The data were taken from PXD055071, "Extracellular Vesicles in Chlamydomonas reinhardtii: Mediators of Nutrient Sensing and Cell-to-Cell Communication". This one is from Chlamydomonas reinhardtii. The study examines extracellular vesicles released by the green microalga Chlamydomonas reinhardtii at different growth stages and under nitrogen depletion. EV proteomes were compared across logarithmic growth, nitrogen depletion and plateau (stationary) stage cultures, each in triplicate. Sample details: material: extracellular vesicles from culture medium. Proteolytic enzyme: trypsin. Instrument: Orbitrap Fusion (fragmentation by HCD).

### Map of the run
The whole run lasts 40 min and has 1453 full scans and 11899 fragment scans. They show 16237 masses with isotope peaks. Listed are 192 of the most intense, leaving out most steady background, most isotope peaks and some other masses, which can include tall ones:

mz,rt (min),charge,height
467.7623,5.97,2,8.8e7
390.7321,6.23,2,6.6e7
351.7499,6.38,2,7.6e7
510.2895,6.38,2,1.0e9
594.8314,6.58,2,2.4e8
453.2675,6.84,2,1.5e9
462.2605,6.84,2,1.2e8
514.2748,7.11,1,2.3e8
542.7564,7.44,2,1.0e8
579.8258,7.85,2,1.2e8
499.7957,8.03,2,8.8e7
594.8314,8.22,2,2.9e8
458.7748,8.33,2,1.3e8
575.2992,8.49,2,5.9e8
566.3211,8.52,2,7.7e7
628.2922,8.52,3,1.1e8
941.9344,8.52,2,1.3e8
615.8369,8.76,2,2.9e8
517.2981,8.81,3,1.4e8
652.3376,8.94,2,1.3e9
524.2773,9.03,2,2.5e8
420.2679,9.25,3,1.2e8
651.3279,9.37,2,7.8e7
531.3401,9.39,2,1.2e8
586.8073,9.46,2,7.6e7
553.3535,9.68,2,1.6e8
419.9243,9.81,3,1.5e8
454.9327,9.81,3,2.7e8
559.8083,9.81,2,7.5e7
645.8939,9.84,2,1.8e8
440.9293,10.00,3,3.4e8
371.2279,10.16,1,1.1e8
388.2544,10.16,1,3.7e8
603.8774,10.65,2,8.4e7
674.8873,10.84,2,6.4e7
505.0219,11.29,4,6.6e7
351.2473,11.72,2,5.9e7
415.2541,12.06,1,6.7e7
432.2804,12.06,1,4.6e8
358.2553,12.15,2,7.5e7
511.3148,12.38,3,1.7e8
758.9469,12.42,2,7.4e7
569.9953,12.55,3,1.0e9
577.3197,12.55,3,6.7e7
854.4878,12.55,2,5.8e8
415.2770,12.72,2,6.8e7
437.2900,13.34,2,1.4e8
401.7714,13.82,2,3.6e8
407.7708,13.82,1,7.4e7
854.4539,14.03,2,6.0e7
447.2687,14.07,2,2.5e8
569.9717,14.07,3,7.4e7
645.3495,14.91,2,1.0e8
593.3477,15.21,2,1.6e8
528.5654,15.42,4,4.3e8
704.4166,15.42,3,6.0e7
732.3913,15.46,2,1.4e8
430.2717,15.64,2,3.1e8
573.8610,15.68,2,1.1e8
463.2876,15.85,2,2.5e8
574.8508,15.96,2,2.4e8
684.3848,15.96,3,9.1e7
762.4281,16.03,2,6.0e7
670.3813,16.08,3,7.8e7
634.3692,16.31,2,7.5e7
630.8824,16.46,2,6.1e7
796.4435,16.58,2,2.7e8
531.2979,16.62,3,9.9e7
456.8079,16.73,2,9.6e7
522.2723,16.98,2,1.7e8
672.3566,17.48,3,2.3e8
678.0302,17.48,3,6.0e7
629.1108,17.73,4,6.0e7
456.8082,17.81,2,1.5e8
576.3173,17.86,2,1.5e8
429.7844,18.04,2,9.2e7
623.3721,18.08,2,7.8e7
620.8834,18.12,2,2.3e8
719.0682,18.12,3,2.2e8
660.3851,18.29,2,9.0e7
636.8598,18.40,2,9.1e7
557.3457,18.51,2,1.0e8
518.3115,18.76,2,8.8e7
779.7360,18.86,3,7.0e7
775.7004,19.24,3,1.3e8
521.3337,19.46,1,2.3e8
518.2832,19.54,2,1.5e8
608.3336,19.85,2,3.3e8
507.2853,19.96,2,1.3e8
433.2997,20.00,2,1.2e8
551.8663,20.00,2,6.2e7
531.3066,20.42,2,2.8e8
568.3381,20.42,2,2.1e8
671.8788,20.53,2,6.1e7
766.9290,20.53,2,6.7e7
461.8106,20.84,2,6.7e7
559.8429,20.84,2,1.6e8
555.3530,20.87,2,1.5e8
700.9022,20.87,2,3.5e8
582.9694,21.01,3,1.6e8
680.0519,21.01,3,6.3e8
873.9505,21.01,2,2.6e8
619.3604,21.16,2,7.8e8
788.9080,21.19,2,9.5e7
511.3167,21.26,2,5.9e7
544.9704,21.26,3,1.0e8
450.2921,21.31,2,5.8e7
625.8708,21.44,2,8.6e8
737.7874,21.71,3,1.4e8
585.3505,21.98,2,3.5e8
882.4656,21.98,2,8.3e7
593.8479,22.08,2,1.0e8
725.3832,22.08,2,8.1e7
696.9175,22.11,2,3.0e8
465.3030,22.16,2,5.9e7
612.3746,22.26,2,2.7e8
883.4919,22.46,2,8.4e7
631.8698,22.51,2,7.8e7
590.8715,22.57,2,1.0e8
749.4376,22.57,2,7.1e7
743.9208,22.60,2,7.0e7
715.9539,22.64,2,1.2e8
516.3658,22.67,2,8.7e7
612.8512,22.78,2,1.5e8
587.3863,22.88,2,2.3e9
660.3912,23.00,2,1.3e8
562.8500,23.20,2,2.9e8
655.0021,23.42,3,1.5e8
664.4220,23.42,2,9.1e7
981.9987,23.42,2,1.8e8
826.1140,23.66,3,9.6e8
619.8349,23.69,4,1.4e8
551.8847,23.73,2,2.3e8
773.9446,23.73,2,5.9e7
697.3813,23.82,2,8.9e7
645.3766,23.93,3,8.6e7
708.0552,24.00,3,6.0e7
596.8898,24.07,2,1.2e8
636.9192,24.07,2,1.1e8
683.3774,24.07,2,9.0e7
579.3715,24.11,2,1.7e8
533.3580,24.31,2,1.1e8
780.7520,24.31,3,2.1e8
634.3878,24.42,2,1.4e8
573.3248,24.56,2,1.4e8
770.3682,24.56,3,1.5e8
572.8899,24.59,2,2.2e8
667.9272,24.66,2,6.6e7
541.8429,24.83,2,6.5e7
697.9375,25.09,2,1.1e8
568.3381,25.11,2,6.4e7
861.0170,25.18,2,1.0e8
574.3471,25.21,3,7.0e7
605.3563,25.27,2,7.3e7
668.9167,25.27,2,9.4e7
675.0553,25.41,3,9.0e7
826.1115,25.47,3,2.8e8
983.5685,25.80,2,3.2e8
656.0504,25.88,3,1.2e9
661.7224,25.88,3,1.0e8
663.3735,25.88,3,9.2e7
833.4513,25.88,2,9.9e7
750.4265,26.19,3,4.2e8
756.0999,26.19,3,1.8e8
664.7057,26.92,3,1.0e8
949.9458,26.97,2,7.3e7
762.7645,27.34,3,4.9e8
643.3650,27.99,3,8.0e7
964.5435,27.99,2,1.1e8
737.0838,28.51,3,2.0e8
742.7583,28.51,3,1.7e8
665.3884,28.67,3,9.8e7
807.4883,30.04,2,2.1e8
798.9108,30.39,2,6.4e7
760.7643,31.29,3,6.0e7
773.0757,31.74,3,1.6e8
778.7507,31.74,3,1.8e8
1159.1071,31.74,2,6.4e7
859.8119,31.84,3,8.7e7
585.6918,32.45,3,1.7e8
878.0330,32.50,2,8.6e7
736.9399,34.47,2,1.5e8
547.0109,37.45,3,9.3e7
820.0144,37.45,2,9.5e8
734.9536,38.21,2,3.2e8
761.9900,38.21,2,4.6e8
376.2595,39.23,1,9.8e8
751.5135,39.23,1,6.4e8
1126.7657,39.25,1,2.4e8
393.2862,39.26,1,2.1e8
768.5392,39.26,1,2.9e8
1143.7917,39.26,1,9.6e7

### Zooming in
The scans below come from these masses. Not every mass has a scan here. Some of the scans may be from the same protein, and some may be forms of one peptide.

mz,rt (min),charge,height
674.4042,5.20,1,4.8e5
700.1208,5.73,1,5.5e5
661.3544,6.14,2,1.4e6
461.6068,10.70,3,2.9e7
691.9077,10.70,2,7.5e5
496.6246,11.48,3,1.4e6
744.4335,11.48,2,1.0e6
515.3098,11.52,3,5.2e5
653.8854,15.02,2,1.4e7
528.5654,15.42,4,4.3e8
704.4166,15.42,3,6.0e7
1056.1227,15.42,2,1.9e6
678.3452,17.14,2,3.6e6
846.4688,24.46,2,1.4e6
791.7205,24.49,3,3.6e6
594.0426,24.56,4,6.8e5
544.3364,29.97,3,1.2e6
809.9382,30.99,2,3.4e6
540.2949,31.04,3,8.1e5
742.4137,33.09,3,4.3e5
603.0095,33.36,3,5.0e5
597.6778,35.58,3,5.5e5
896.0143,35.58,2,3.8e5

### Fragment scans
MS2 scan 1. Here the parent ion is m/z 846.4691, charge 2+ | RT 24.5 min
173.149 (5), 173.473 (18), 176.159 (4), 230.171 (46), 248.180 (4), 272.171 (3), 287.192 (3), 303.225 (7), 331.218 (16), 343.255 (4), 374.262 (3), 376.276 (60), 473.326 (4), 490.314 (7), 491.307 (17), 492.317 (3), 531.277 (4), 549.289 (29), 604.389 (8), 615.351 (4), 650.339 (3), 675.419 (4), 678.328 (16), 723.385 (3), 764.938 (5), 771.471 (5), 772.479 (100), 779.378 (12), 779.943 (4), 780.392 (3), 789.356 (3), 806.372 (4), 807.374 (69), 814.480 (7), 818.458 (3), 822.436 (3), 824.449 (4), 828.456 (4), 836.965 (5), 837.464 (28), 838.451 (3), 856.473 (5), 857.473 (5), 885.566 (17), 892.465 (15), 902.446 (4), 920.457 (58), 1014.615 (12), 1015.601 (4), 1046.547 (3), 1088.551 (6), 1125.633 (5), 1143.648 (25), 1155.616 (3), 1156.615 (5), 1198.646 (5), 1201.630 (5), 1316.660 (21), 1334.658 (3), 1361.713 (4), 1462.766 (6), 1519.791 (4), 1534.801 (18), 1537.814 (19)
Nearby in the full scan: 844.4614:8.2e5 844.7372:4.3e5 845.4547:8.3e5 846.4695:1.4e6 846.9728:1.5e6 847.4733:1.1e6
Proposed peptides:
1. [+229.1629]-TW[+31.9898]EEIPALDK[+229.1629] | very likely
Annotated peaks:
  772.479 y5
  807.374 b4
  376.276 y1
  920.457 b5
  230.171 intact tag
  549.289 b2
  837.464 precursor-H2O^2
  1143.648 y8
  1316.660 b9
  885.566 y6
  491.307 y2
  331.218 b1
  678.328 b3
  892.465 a5
  779.378 a4
  1014.615 y7
  604.389 y3
  303.225 a1
  1088.551 b7
  1201.630 b8
  1125.633 y8-H2O
  1361.713 y9
  675.419 y4
  531.277 b2-H2O
  902.446 b5-H2O
  789.356 b4-H2O
  650.339 a3

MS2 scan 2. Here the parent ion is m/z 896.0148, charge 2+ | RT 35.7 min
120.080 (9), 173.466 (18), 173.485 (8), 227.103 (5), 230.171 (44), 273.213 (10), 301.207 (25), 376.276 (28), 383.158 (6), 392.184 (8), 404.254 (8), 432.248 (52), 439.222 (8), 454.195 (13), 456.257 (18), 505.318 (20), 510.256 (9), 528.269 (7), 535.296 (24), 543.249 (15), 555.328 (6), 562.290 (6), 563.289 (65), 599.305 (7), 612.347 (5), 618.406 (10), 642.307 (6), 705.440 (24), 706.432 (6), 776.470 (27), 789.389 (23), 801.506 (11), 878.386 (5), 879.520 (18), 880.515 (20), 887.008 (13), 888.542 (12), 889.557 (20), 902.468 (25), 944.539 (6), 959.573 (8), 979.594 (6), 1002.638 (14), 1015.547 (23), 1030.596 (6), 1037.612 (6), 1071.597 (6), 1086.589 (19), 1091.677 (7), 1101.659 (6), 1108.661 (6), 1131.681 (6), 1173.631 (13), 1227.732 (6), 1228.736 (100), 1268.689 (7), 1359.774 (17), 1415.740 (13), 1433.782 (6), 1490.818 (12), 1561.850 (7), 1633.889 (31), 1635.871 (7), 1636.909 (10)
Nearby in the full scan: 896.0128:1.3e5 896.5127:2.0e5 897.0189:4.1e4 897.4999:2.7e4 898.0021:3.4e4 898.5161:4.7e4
Proposed peptides:
1. [+229.1629]-AMMPELLASIEK[+229.1629] | near certain
Annotated peaks:
  1228.736 y9
  563.289 b3
  432.248 b2
  230.171 intact tag
  376.276 y1
  776.470 y5
  301.207 b1
  902.468 b6
  535.296 a3
  705.440 y4
  789.389 b5
  1015.547 b7
  889.557 y6
  505.318 y2
  1086.589 b8
  1359.774 y10
  1002.638 y7
  1415.740 b11
  887.008 precursor-H2O^2
  1173.631 b9
  1490.818 y11
  618.406 y3
  273.213 a1
  404.254 a2
  1268.689 b10-H2O
  1131.681 y8
  227.103 int. PE

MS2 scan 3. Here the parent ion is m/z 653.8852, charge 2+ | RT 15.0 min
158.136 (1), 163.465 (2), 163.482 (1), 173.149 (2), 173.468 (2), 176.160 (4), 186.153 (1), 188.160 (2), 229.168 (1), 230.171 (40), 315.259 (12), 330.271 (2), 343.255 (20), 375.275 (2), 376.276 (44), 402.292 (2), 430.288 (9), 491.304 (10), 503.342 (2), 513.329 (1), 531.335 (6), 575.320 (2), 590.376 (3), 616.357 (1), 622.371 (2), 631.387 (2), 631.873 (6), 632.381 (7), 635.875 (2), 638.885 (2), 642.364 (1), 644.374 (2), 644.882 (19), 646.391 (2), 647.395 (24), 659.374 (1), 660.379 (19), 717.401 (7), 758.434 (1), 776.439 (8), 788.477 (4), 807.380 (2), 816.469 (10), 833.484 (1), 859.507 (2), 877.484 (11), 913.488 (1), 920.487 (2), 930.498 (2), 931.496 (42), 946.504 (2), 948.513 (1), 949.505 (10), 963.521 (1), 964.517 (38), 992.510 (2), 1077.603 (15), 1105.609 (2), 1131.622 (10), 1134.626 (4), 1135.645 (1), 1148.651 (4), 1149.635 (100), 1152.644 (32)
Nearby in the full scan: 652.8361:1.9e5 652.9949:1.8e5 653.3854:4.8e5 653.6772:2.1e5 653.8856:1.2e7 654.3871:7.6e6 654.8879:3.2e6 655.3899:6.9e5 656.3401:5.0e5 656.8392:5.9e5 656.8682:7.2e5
Proposed peptides:
1. [+229.1629]-LSTEGVDK[+229.1629] | near certain
Annotated peaks:
  376.276 y1
  931.496 b7
  230.171 intact tag
  964.517 y7
  647.395 y4
  343.255 b1
  644.882 precursor-H2O^2
  660.379 b4
  315.259 a1
  877.484 y6
  491.304 y2
  816.469 b6
  430.288 b2
  776.439 y5
  717.401 b5
  632.381 a4
  531.335 b3
  788.477 a6
  590.376 y3
  402.292 a2
  503.342 a3
  946.504 y7-H2O
  642.364 b4-H2O
  758.434 y5-H2O
  513.329 b3-H2O
  913.488 b7-H2O

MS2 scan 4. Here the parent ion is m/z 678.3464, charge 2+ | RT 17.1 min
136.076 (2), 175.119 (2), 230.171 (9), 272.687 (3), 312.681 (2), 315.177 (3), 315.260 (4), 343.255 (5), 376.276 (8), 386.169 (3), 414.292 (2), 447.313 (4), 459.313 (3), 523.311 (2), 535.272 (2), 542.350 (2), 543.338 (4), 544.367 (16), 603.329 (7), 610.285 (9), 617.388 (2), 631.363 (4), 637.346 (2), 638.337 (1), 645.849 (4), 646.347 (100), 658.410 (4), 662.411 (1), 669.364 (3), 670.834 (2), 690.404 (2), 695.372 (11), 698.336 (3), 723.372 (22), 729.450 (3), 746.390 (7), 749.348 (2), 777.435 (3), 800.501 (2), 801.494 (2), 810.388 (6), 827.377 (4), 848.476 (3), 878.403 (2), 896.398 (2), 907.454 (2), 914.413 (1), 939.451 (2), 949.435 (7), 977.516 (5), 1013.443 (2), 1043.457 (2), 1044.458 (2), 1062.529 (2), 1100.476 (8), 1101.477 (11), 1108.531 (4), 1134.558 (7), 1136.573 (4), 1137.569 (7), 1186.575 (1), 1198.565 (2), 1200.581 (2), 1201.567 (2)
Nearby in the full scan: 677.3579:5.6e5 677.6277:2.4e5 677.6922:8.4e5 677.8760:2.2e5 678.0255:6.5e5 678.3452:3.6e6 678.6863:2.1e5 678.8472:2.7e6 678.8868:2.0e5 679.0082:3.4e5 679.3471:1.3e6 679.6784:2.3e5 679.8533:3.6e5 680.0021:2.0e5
Proposed peptides:
1. [+229.1629]-IAEFSAEM[+15.9949]GR | very likely
Annotated peaks:
  646.347 precursor-CH4SO^2
  230.171 intact tag
  949.435 y9-CH4SO
  977.516 b7
  343.255 b1
  543.338 b3
  315.260 a1
  848.476 b6
  315.177 y3-CH4SO
  777.435 b5
  1013.443 y9
  690.404 b4
  175.119 y1
  878.403 y8-CH4SO
  414.292 b2
  662.411 a4

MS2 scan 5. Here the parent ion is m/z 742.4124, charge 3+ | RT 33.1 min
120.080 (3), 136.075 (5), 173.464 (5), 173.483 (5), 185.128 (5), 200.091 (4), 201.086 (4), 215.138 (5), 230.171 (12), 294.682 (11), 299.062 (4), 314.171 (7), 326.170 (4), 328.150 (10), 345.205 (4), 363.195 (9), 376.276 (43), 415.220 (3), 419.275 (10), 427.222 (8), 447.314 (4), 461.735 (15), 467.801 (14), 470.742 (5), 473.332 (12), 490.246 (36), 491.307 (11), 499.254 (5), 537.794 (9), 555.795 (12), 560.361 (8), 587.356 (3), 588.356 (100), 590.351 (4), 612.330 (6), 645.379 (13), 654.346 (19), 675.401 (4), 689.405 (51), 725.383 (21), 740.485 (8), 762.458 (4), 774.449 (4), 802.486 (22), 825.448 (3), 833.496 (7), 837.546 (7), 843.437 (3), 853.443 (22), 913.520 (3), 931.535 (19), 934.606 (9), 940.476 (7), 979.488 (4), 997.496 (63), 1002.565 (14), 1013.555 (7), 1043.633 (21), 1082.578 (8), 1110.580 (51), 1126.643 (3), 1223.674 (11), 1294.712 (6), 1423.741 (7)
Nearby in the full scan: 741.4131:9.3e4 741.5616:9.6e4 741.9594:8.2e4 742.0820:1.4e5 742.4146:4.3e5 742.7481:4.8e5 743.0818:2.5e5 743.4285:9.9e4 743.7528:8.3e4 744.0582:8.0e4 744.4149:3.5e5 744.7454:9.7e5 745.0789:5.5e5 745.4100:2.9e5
Proposed peptides:
1. [+229.1629]-FGGYAQSGLLAEITPDK[+229.1629] | near certain
Annotated peaks:
  588.356 y3
  997.496 b8
  689.405 y4
  1110.580 b9
  376.276 y1
  853.443 b6
  802.486 y5
  725.383 b5
  654.346 b4
  931.535 y6
  1002.565 y7
  230.171 intact tag
  1223.674 b10
  491.307 y2
  294.682 y3^2
  427.222 int. ITPD
  1423.741 b12
  314.171 int. LAE
  940.476 b7
  1294.712 b11
  215.138 int. IT
  185.128 int. LA
  136.075 imm. Y
  201.086 int. AE
  345.205 y4^2
  979.488 b8-H2O
  913.520 y6-H2O
  415.220 int. AEIT
  120.080 imm. F
  825.448 a6

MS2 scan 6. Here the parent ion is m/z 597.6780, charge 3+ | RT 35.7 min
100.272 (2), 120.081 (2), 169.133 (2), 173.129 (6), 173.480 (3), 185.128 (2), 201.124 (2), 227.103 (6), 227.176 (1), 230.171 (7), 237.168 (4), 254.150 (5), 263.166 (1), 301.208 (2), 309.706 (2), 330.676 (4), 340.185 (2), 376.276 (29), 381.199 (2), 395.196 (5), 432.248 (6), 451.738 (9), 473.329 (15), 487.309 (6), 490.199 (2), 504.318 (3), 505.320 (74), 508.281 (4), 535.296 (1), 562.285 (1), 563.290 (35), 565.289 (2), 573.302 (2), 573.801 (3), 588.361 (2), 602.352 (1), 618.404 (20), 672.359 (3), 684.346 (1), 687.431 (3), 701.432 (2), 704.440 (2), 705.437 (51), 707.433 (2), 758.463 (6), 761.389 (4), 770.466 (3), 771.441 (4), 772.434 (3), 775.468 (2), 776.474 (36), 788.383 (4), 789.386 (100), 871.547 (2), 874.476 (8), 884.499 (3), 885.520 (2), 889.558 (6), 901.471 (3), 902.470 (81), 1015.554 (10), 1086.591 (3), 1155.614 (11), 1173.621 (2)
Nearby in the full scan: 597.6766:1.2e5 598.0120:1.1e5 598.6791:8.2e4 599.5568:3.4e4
Same neutral mass as scan 2, at another charge and at about the same time. The peaks in common include that scan's b8, b9, y1, y2, y3, y4, y5 and y6.
Proposed peptides:
1. [+229.1629]-AMMPELLASIEK[+229.1629] | near certain
Annotated peaks:
  789.386 b5
  902.470 b6
  505.320 y2
  705.437 y4
  776.474 y5
  563.290 b3
  376.276 y1
  618.404 y3
  1155.614 b9-H2O
  1015.554 b7
  874.476 a6
  230.171 intact tag
  432.248 b2
  758.463 y5-H2O
  889.558 y6
  227.103 int. PE
  487.309 y2-H2O
  173.129 int. SI-CO
  761.389 a5
  1086.591 b8
  687.431 y4-H2O
  201.124 int. SI
  309.706 y3^2
  340.185 int. PEL
  301.208 b1
  1173.621 b9
  185.128 int. LA
  871.547 y6-H2O
  535.296 a3
  227.176 int. LL

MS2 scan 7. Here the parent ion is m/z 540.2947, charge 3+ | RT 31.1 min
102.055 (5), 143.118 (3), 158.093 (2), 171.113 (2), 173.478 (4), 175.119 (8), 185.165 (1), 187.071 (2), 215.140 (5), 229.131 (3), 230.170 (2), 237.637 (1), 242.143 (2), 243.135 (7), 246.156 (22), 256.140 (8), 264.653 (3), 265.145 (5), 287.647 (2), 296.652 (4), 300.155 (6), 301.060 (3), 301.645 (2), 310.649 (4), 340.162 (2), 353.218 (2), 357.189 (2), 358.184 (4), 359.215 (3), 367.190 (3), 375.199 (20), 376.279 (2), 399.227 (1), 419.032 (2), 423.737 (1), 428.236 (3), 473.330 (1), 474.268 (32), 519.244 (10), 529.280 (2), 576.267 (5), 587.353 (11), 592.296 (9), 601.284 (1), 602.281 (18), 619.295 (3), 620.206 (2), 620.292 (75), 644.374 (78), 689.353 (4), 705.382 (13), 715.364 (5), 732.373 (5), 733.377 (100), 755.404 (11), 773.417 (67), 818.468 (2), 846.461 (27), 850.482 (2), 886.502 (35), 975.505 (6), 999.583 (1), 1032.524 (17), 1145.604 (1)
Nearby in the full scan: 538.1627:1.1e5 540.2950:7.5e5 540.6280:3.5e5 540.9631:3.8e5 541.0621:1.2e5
Proposed peptides:
1. [+229.1629]-EC[+57.0215]TLLEGLVEAR | near certain
Annotated peaks:
  733.377 b4
  644.374 y6
  620.292 b3
  773.417 y7
  886.502 y8
  474.268 y4
  846.461 b5
  246.156 y2
  375.199 y3
  602.281 b3-H2O
  1032.524 b7
  705.382 a4
  587.353 y5
  755.404 y7-H2O
  519.244 b2
  592.296 a3
  175.119 y1
  243.135 int. LE
  975.505 b6
  300.155 int. LEG
  715.364 b4-H2O
  102.055 imm. E
  215.140 int. TL
  359.215 b1
  143.118 int. GL-CO
  229.131 y2-NH3
  158.093 y1-NH3
  818.468 a5
  230.170 intact tag
  171.113 int. GL
  357.189 y3-H2O
  187.071 int. EG
  1145.604 b8
  399.227 int. EGLV
  237.637 y4^2
  999.583 y9

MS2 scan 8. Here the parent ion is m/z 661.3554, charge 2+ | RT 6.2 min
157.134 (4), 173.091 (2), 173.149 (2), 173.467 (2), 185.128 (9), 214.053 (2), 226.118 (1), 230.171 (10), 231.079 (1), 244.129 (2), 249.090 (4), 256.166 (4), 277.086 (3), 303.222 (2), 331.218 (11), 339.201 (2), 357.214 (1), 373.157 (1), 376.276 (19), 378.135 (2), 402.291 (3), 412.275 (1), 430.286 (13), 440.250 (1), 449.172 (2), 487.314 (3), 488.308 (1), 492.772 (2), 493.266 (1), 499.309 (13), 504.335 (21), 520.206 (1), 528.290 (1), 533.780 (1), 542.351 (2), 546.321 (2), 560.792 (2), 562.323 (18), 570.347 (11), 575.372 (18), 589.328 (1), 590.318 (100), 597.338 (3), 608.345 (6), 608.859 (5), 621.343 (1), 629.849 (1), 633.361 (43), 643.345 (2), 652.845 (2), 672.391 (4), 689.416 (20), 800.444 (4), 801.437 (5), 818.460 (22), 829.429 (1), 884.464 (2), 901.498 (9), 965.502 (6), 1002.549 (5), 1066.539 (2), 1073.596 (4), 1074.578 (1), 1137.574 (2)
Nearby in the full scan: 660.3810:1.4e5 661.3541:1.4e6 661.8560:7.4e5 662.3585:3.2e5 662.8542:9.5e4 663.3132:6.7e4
Proposed peptides:
1. IAATM[+15.9949]ENAQK[+229.1629] | near certain
Annotated peaks:
  818.460 y5
  504.335 y2
  689.416 y4
  376.276 y1
  575.372 y3
  230.171 intact tag
  185.128 b2
  901.498 y6-CH4SO
  965.502 y6
  801.437 y5-NH3
  1002.549 y7-CH4SO
  672.391 y4-NH3
  157.134 a2
  256.166 b3
  800.444 y5-H2O
  487.314 y2-NH3
  1066.539 y7
  244.129 int. AAT
  339.201 b4-H2O
  378.135 int. TM[+15.9949]E
  1137.574 y8
  652.845 precursor-NH3^2
  449.172 int. ATM[+15.9949]E
  226.118 int. AAT-H2O
  357.214 b4
  440.250 b5-CH4SO
  533.780 y7^2

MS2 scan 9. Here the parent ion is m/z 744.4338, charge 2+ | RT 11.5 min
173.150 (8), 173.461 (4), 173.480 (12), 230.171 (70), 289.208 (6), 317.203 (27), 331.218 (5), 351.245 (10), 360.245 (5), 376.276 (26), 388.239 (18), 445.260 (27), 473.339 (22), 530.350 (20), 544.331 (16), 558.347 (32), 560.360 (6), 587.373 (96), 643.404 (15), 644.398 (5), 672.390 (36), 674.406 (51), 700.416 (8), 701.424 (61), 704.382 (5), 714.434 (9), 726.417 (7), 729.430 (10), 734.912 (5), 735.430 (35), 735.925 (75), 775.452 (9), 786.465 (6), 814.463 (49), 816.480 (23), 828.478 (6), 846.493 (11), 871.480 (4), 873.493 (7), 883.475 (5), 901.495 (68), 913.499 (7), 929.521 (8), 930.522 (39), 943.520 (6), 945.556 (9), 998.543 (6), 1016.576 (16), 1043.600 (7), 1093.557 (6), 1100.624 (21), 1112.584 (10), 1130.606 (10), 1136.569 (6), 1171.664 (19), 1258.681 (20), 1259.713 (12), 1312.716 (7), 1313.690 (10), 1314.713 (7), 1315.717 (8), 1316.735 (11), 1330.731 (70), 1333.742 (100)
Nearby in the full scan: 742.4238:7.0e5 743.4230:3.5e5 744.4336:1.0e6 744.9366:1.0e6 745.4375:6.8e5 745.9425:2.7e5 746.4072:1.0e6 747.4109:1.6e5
Proposed peptides:
1. [+229.1629]-SAGINAASPNK[+229.1629] | near certain
Annotated peaks:
  587.373 y3
  735.925 precursor-NH3^2
  230.171 intact tag
  901.495 b8
  674.406 y4
  814.463 b7
  930.522 y7
  672.390 b5
  735.430 precursor-H2O^2
  558.347 b4
  445.260 b3
  317.203 b1
  376.276 y1
  816.480 y6
  1100.624 y9
  530.350 a4
  1171.664 y10
  388.239 b2
  1112.584 b10
  1043.600 y8
  913.499 y7-NH3
  289.208 a1
  998.543 b9
  786.465 a7
  644.398 a5
  360.245 a2
  883.475 b8-H2O

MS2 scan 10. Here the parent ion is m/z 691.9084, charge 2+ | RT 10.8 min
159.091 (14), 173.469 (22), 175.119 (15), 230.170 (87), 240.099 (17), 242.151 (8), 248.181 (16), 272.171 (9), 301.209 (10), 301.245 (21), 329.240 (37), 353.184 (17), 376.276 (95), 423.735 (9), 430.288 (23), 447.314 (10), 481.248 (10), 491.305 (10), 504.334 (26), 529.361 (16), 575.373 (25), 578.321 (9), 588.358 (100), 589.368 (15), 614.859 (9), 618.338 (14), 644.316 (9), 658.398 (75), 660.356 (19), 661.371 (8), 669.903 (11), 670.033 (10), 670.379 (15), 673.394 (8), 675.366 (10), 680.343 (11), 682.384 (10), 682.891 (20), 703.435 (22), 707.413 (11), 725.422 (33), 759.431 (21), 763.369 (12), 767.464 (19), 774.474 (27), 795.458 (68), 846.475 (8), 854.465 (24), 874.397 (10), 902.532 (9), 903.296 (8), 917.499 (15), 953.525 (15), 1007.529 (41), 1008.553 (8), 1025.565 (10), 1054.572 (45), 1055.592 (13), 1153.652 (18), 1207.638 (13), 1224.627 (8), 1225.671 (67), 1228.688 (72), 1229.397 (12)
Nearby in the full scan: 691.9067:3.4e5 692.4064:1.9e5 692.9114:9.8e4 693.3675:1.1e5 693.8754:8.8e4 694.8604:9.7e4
Proposed peptides:
1. [+229.1629]-VTVEHPDK[+229.1629] | near certain
Annotated peaks:
  588.358 y3
  376.276 y1
  230.170 intact tag
  658.398 b4
  795.458 b5
  1054.572 y7
  1007.529 b7
  329.240 b1
  725.422 y4
  854.465 y5
  430.288 b2
  301.245 a1
  682.891 precursor-H2O^2
  767.464 a5
  529.361 b3
  953.525 y6
  707.413 y4-H2O
  491.305 y2

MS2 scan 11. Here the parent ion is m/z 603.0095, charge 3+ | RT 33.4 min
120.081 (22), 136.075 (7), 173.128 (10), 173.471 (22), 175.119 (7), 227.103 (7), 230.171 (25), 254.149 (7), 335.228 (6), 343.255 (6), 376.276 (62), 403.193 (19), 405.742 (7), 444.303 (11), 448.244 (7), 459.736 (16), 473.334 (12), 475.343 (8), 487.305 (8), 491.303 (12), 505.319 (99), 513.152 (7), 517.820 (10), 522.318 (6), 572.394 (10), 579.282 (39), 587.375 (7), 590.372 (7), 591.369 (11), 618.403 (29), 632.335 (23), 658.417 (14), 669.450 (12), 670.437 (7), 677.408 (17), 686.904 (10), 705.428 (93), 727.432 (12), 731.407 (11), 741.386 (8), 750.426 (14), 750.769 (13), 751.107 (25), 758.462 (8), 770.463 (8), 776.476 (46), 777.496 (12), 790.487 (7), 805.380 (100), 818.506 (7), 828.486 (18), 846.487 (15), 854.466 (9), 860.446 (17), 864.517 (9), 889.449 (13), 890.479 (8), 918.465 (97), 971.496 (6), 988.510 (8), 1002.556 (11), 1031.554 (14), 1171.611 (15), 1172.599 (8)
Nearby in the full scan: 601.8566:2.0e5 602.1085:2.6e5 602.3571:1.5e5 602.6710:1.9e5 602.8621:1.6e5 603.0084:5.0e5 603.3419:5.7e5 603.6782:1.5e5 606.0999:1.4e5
Compared with scan 2, this peptide measures about 15.99 Da heavier. Recurring here: scan 2's y1, y2, y3 and y5. Moved by the same mass: that scan's b2 to 448.244, b3 to 579.282, b5 to 805.380, b6 to 918.465, b7 to 1031.554.
Proposed peptides:
1. [+229.1629]-AM[+15.9949]MPELLASIEK[+229.1629] | very likely
Annotated peaks:
  805.380 b5
  505.319 y2
  918.465 b6
  376.276 y1
  776.476 y5
  579.282 b3
  618.403 y3
  230.171 intact tag
  1171.611 b9-H2O
  1031.554 b7
  854.466 b6-CH4SO
  487.305 y2-H2O
  758.462 y5-H2O
  741.386 b5-CH4SO
  448.244 b2
  227.103 int. PE

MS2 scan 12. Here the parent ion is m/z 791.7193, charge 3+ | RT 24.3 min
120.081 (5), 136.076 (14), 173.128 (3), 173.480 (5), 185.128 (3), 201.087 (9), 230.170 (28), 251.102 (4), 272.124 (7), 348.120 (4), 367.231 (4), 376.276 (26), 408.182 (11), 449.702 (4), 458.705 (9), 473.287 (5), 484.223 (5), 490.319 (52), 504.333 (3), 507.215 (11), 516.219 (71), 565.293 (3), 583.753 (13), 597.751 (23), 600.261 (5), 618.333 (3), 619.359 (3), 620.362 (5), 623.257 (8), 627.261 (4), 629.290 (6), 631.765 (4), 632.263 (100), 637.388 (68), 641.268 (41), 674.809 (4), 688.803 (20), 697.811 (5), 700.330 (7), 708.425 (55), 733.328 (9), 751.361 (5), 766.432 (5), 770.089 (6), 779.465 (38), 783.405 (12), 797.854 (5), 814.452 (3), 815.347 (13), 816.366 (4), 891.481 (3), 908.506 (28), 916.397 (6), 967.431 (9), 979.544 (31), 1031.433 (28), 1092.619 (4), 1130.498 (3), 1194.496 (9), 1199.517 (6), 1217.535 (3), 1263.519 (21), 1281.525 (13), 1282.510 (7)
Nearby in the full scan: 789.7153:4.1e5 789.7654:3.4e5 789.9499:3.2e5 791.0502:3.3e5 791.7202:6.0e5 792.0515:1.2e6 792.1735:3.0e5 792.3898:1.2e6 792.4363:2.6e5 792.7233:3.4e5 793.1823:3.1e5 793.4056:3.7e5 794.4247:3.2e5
Proposed peptides:
1. [+229.1629]-HM[+15.9949]N[+0.9840]ADTDYSIAEAAFNK[+229.1629] | near certain
Annotated peaks:
  632.263 b9-H2O^2
  516.219 b7^2
  637.388 y3
  708.425 y4
  490.319 y2
  641.268 b9^2
  779.465 y5
  979.544 y7
  908.506 y6
  230.170 intact tag
  1031.433 b7
  376.276 y1
  597.751 b8^2
  1263.519 b9-H2O
  688.803 b10-H2O^2
  136.076 imm. Y
  1281.525 b9
  408.182 b5^2
  507.215 b7-H2O^2
  458.705 b6^2
  967.431 b7-CH4SO
  1194.496 b8
  201.087 int. AE
  733.328 b11^2
  700.330 b4
  272.124 int. AEA
  916.397 b6
  629.290 b3
  751.361 b5-CH4SO
  797.854 b12^2
  697.811 b10^2
  120.081 imm. F
  620.362 y3-NH3
  367.231 b1
  449.702 b6-H2O^2
  1092.619 y8
  251.102 int. YS
  185.128 int. IA
  1217.535 b9-CH4SO
  565.293 b3-CH4SO
  891.481 y6-NH3
  1130.498 b8-CH4SO

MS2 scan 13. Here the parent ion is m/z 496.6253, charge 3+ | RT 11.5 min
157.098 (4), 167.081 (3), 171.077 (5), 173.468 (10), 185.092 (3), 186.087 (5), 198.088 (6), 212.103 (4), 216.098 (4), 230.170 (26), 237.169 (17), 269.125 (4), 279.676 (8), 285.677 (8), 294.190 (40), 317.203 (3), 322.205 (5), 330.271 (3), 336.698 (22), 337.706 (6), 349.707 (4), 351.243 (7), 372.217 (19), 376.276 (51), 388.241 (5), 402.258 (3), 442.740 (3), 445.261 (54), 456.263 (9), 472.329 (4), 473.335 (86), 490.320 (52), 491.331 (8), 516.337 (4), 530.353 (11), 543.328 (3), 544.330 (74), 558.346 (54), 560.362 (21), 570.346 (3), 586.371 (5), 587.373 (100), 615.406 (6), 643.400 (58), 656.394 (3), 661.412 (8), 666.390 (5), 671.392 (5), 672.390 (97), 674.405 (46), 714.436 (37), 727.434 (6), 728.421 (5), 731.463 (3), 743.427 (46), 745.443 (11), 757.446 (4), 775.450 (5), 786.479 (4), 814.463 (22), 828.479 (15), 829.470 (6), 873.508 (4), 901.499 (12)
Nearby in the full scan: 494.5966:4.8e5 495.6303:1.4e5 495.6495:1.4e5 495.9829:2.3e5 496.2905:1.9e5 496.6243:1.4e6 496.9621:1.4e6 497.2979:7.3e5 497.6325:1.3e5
Same neutral mass as scan 9, in a different charge state and at about the same time. The peaks in common include scan 9's b3, b4, b5, b7, b8, y1, y3 and y4.
Proposed peptides:
1. [+229.1629]-SAGINAASPNK[+229.1629] | near certain
Annotated peaks:
  587.373 y3
  672.390 b5
  558.346 b4
  445.261 b3
  490.320 y2
  376.276 y1
  674.405 y4
  743.427 b6
  294.190 y3^2
  230.170 intact tag
  814.463 b7
  901.499 b8
  745.443 y5
  530.353 a4
  285.677 y3-NH3^2
  727.434 y5-H2O
  337.706 y4^2
  728.421 y5-NH3
  388.241 b2
  186.087 int. NA
  157.098 int. SP-CO
  212.103 int. PN
  317.203 b1
  185.092 int. SP
  656.394 y4-H2O
  570.346 y3-NH3
  167.081 int. SP-H2O

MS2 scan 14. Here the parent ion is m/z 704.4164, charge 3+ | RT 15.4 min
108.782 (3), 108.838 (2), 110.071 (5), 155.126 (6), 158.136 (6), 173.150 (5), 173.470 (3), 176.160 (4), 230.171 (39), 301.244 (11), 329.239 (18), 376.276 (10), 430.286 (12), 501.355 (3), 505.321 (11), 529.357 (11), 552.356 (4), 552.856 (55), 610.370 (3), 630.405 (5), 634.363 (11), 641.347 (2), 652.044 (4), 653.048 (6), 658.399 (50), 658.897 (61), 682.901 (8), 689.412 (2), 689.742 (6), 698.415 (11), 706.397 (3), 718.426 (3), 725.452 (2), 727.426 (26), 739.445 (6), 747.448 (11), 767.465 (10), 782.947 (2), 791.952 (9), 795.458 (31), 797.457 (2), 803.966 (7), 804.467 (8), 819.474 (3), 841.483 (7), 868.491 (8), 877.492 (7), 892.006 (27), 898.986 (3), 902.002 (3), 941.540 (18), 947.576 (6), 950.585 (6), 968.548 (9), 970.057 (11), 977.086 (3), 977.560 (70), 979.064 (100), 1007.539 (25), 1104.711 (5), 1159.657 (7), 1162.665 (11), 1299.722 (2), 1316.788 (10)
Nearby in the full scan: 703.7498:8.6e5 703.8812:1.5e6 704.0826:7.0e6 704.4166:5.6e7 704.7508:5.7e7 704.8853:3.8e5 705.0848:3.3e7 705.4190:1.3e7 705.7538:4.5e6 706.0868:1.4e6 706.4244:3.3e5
Relative to scan 10, the neutral mass is about 728.43 Da heavier. Recurring here: scan 10's b1, b2, b3, b4, b5, b7 and y1. Moved by the same mass: that scan's y3 to 1316.788 (y7 here).
Proposed peptides:
1. [+229.1629]-VTVEHPDK[+229.1629]LEEK[+229.1629] | near certain
Annotated peaks:
  658.897 y7^2
  552.856 y5^2
  658.399 b4
  230.171 intact tag
  795.458 b5
  892.006 y11^2
  727.426 y8^2
  1007.539 b7
  329.239 b1
  430.286 b2
  301.244 a1
  634.363 y3
  747.448 y4
  698.415 precursor-H2O^3
  529.357 b3
  505.321 y2
  376.276 y1
  1316.788 y7
  767.465 a5
  791.952 y9^2
  682.901 b8^2
  804.467 b10^2 isotope
  868.491 b11^2
  803.966 b10^2
  841.483 y10^2
  739.445 b9^2
  630.405 a4
  1104.711 y5
  110.071 imm. H
  610.370 y6^2
  718.426 y8-H2O^2
  782.947 y9-H2O^2

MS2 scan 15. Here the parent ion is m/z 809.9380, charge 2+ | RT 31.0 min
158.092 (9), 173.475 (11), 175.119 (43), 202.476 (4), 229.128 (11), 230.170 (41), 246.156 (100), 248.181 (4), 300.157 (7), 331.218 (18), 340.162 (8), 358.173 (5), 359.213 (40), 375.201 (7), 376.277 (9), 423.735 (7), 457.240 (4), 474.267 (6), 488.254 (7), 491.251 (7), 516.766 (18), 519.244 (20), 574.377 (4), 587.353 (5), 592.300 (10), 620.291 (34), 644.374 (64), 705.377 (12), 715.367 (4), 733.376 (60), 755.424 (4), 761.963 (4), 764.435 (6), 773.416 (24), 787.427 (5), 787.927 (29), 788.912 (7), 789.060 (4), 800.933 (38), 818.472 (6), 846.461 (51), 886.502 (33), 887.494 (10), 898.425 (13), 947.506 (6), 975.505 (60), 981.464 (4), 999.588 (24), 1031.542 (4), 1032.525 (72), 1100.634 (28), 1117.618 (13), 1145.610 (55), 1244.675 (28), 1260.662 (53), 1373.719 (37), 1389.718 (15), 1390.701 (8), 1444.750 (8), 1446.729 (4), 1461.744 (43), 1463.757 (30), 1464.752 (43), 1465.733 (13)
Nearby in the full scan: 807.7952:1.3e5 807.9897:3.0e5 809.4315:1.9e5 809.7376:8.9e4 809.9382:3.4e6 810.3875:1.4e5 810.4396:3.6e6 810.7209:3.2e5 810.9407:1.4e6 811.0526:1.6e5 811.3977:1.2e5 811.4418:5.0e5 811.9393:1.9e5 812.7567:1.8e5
The same neutral mass as scan 7, at another charge and at about the same time. Shared peaks include scan 7's y2, y3, y4, y5, y6, y7, y8 and y9.
Proposed peptides:
1. [+229.1629]-EC[+57.0215]TLLEGLVEAR | near certain
Annotated peaks:
  246.156 y2
  1032.525 b7
  644.374 y6
  733.376 b4
  975.505 b6
  1145.610 b8
  1260.662 y11
  846.461 b5
  175.119 y1
  230.170 intact tag
  359.213 b1
  800.933 precursor-H2O^2
  1373.719 b10
  620.291 b3
  886.502 y8
  1244.675 b9
  1100.634 y10
  773.416 y7
  999.588 y9
  519.244 b2
  331.218 a1
  1117.618 a8
  705.377 a4
  229.128 y2-NH3
  592.300 a3
  158.092 y1-NH3
  1444.750 b11
  300.157 int. LEG
  375.201 y3
  491.251 a2
  488.254 int. C[+57.0215]TLL
  474.267 y4
  947.506 a6
  358.173 y3-NH3
  587.353 y5
  715.367 b4-H2O
  457.240 y4-NH3

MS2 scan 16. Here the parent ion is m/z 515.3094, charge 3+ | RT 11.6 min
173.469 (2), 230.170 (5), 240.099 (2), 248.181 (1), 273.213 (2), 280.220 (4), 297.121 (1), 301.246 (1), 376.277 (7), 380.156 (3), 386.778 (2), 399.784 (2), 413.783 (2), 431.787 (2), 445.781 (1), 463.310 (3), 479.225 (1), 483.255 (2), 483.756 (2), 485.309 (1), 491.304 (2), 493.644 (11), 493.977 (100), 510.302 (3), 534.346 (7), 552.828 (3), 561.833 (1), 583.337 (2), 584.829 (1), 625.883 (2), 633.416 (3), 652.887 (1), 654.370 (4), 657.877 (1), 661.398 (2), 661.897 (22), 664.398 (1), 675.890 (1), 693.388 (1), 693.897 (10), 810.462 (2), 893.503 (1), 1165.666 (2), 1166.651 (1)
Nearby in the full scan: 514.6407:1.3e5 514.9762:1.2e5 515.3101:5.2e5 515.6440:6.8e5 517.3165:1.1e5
Proposed peptides:
1. [+229.1629]-K[+229.1629]M[+15.9949]GVYDK[+229.1629] | very likely
Annotated peaks:
  493.977 precursor-CH4SO^3
  376.277 y1
  230.170 intact tag
  654.370 y3
  491.304 y2
  810.462 y5
  584.829 b6^2
  445.781 b4^2

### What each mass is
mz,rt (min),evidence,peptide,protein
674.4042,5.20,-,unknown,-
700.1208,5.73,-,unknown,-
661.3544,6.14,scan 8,IAATM[+15.9949]ENAQK[+229.1629],malE
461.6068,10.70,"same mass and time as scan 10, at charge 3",[+229.1629]-VTVEHPDK[+229.1629],malE
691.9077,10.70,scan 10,[+229.1629]-VTVEHPDK[+229.1629],malE
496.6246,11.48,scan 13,[+229.1629]-SAGINAASPNK[+229.1629],malE
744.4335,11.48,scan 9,[+229.1629]-SAGINAASPNK[+229.1629],malE
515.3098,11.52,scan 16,[+229.1629]-K[+229.1629]M[+15.9949]GVYDK[+229.1629],"Malate dehydrogenase, mitochondrial (Q42686)"
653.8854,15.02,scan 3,[+229.1629]-LSTEGVDK[+229.1629],"Malate dehydrogenase, mitochondrial (Q42686)"
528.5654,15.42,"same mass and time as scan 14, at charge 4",[+229.1629]-VTVEHPDK[+229.1629]LEEK[+229.1629],malE
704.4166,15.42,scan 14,[+229.1629]-VTVEHPDK[+229.1629]LEEK[+229.1629],malE
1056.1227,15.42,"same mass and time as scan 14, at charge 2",[+229.1629]-VTVEHPDK[+229.1629]LEEK[+229.1629],malE
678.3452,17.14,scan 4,[+229.1629]-IAEFSAEM[+15.9949]GR,Uncharacterized protein (A8I1Y7)
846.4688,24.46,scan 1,[+229.1629]-TW[+31.9898]EEIPALDK[+229.1629],malE
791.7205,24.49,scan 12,[+229.1629]-HM[+15.9949]N[+0.9840]ADTDYSIAEAAFNK[+229.1629],malE
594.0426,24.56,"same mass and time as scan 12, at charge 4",[+229.1629]-HM[+15.9949]N[+0.9840]ADTDYSIAEAAFNK[+229.1629],malE
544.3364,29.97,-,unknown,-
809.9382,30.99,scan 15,[+229.1629]-EC[+57.0215]TLLEGLVEAR,Uncharacterized protein (A8I1Y7)
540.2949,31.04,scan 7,[+229.1629]-EC[+57.0215]TLLEGLVEAR,Uncharacterized protein (A8I1Y7)
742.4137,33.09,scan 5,[+229.1629]-FGGYAQSGLLAEITPDK[+229.1629],malE
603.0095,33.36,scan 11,[+229.1629]-AM[+15.9949]MPELLASIEK[+229.1629],"Malate dehydrogenase, mitochondrial (Q42686)"
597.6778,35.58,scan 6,[+229.1629]-AMMPELLASIEK[+229.1629],"Malate dehydrogenase, mitochondrial (Q42686)"
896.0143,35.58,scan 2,[+229.1629]-AMMPELLASIEK[+229.1629],"Malate dehydrogenase, mitochondrial (Q42686)"

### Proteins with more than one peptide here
- Scans 1, 5, 8, 9, 10, 12, 13 and 14: 7 peptides of Maltose/maltodextrin-binding periplasmic protein (malE, P0AEX9, Escherichia coli). These scans cover residues 61-72, 93-109, 154-163, 229-245, 289-299 and 343-352 of its 396 residues.
- Scans 2, 3, 6, 11 and 16: 3 peptides of Malate dehydrogenase, mitochondrial (Q42686). These scans cover residues 194-200, 330-337 and 354-365 of its 373 residues.
- Scans 4, 7 and 15: 2 peptides of Uncharacterized protein (CHLRE_02g099150v5, A8I1Y7). These scans cover residues 160-169 and 233-244 of its 303 residues.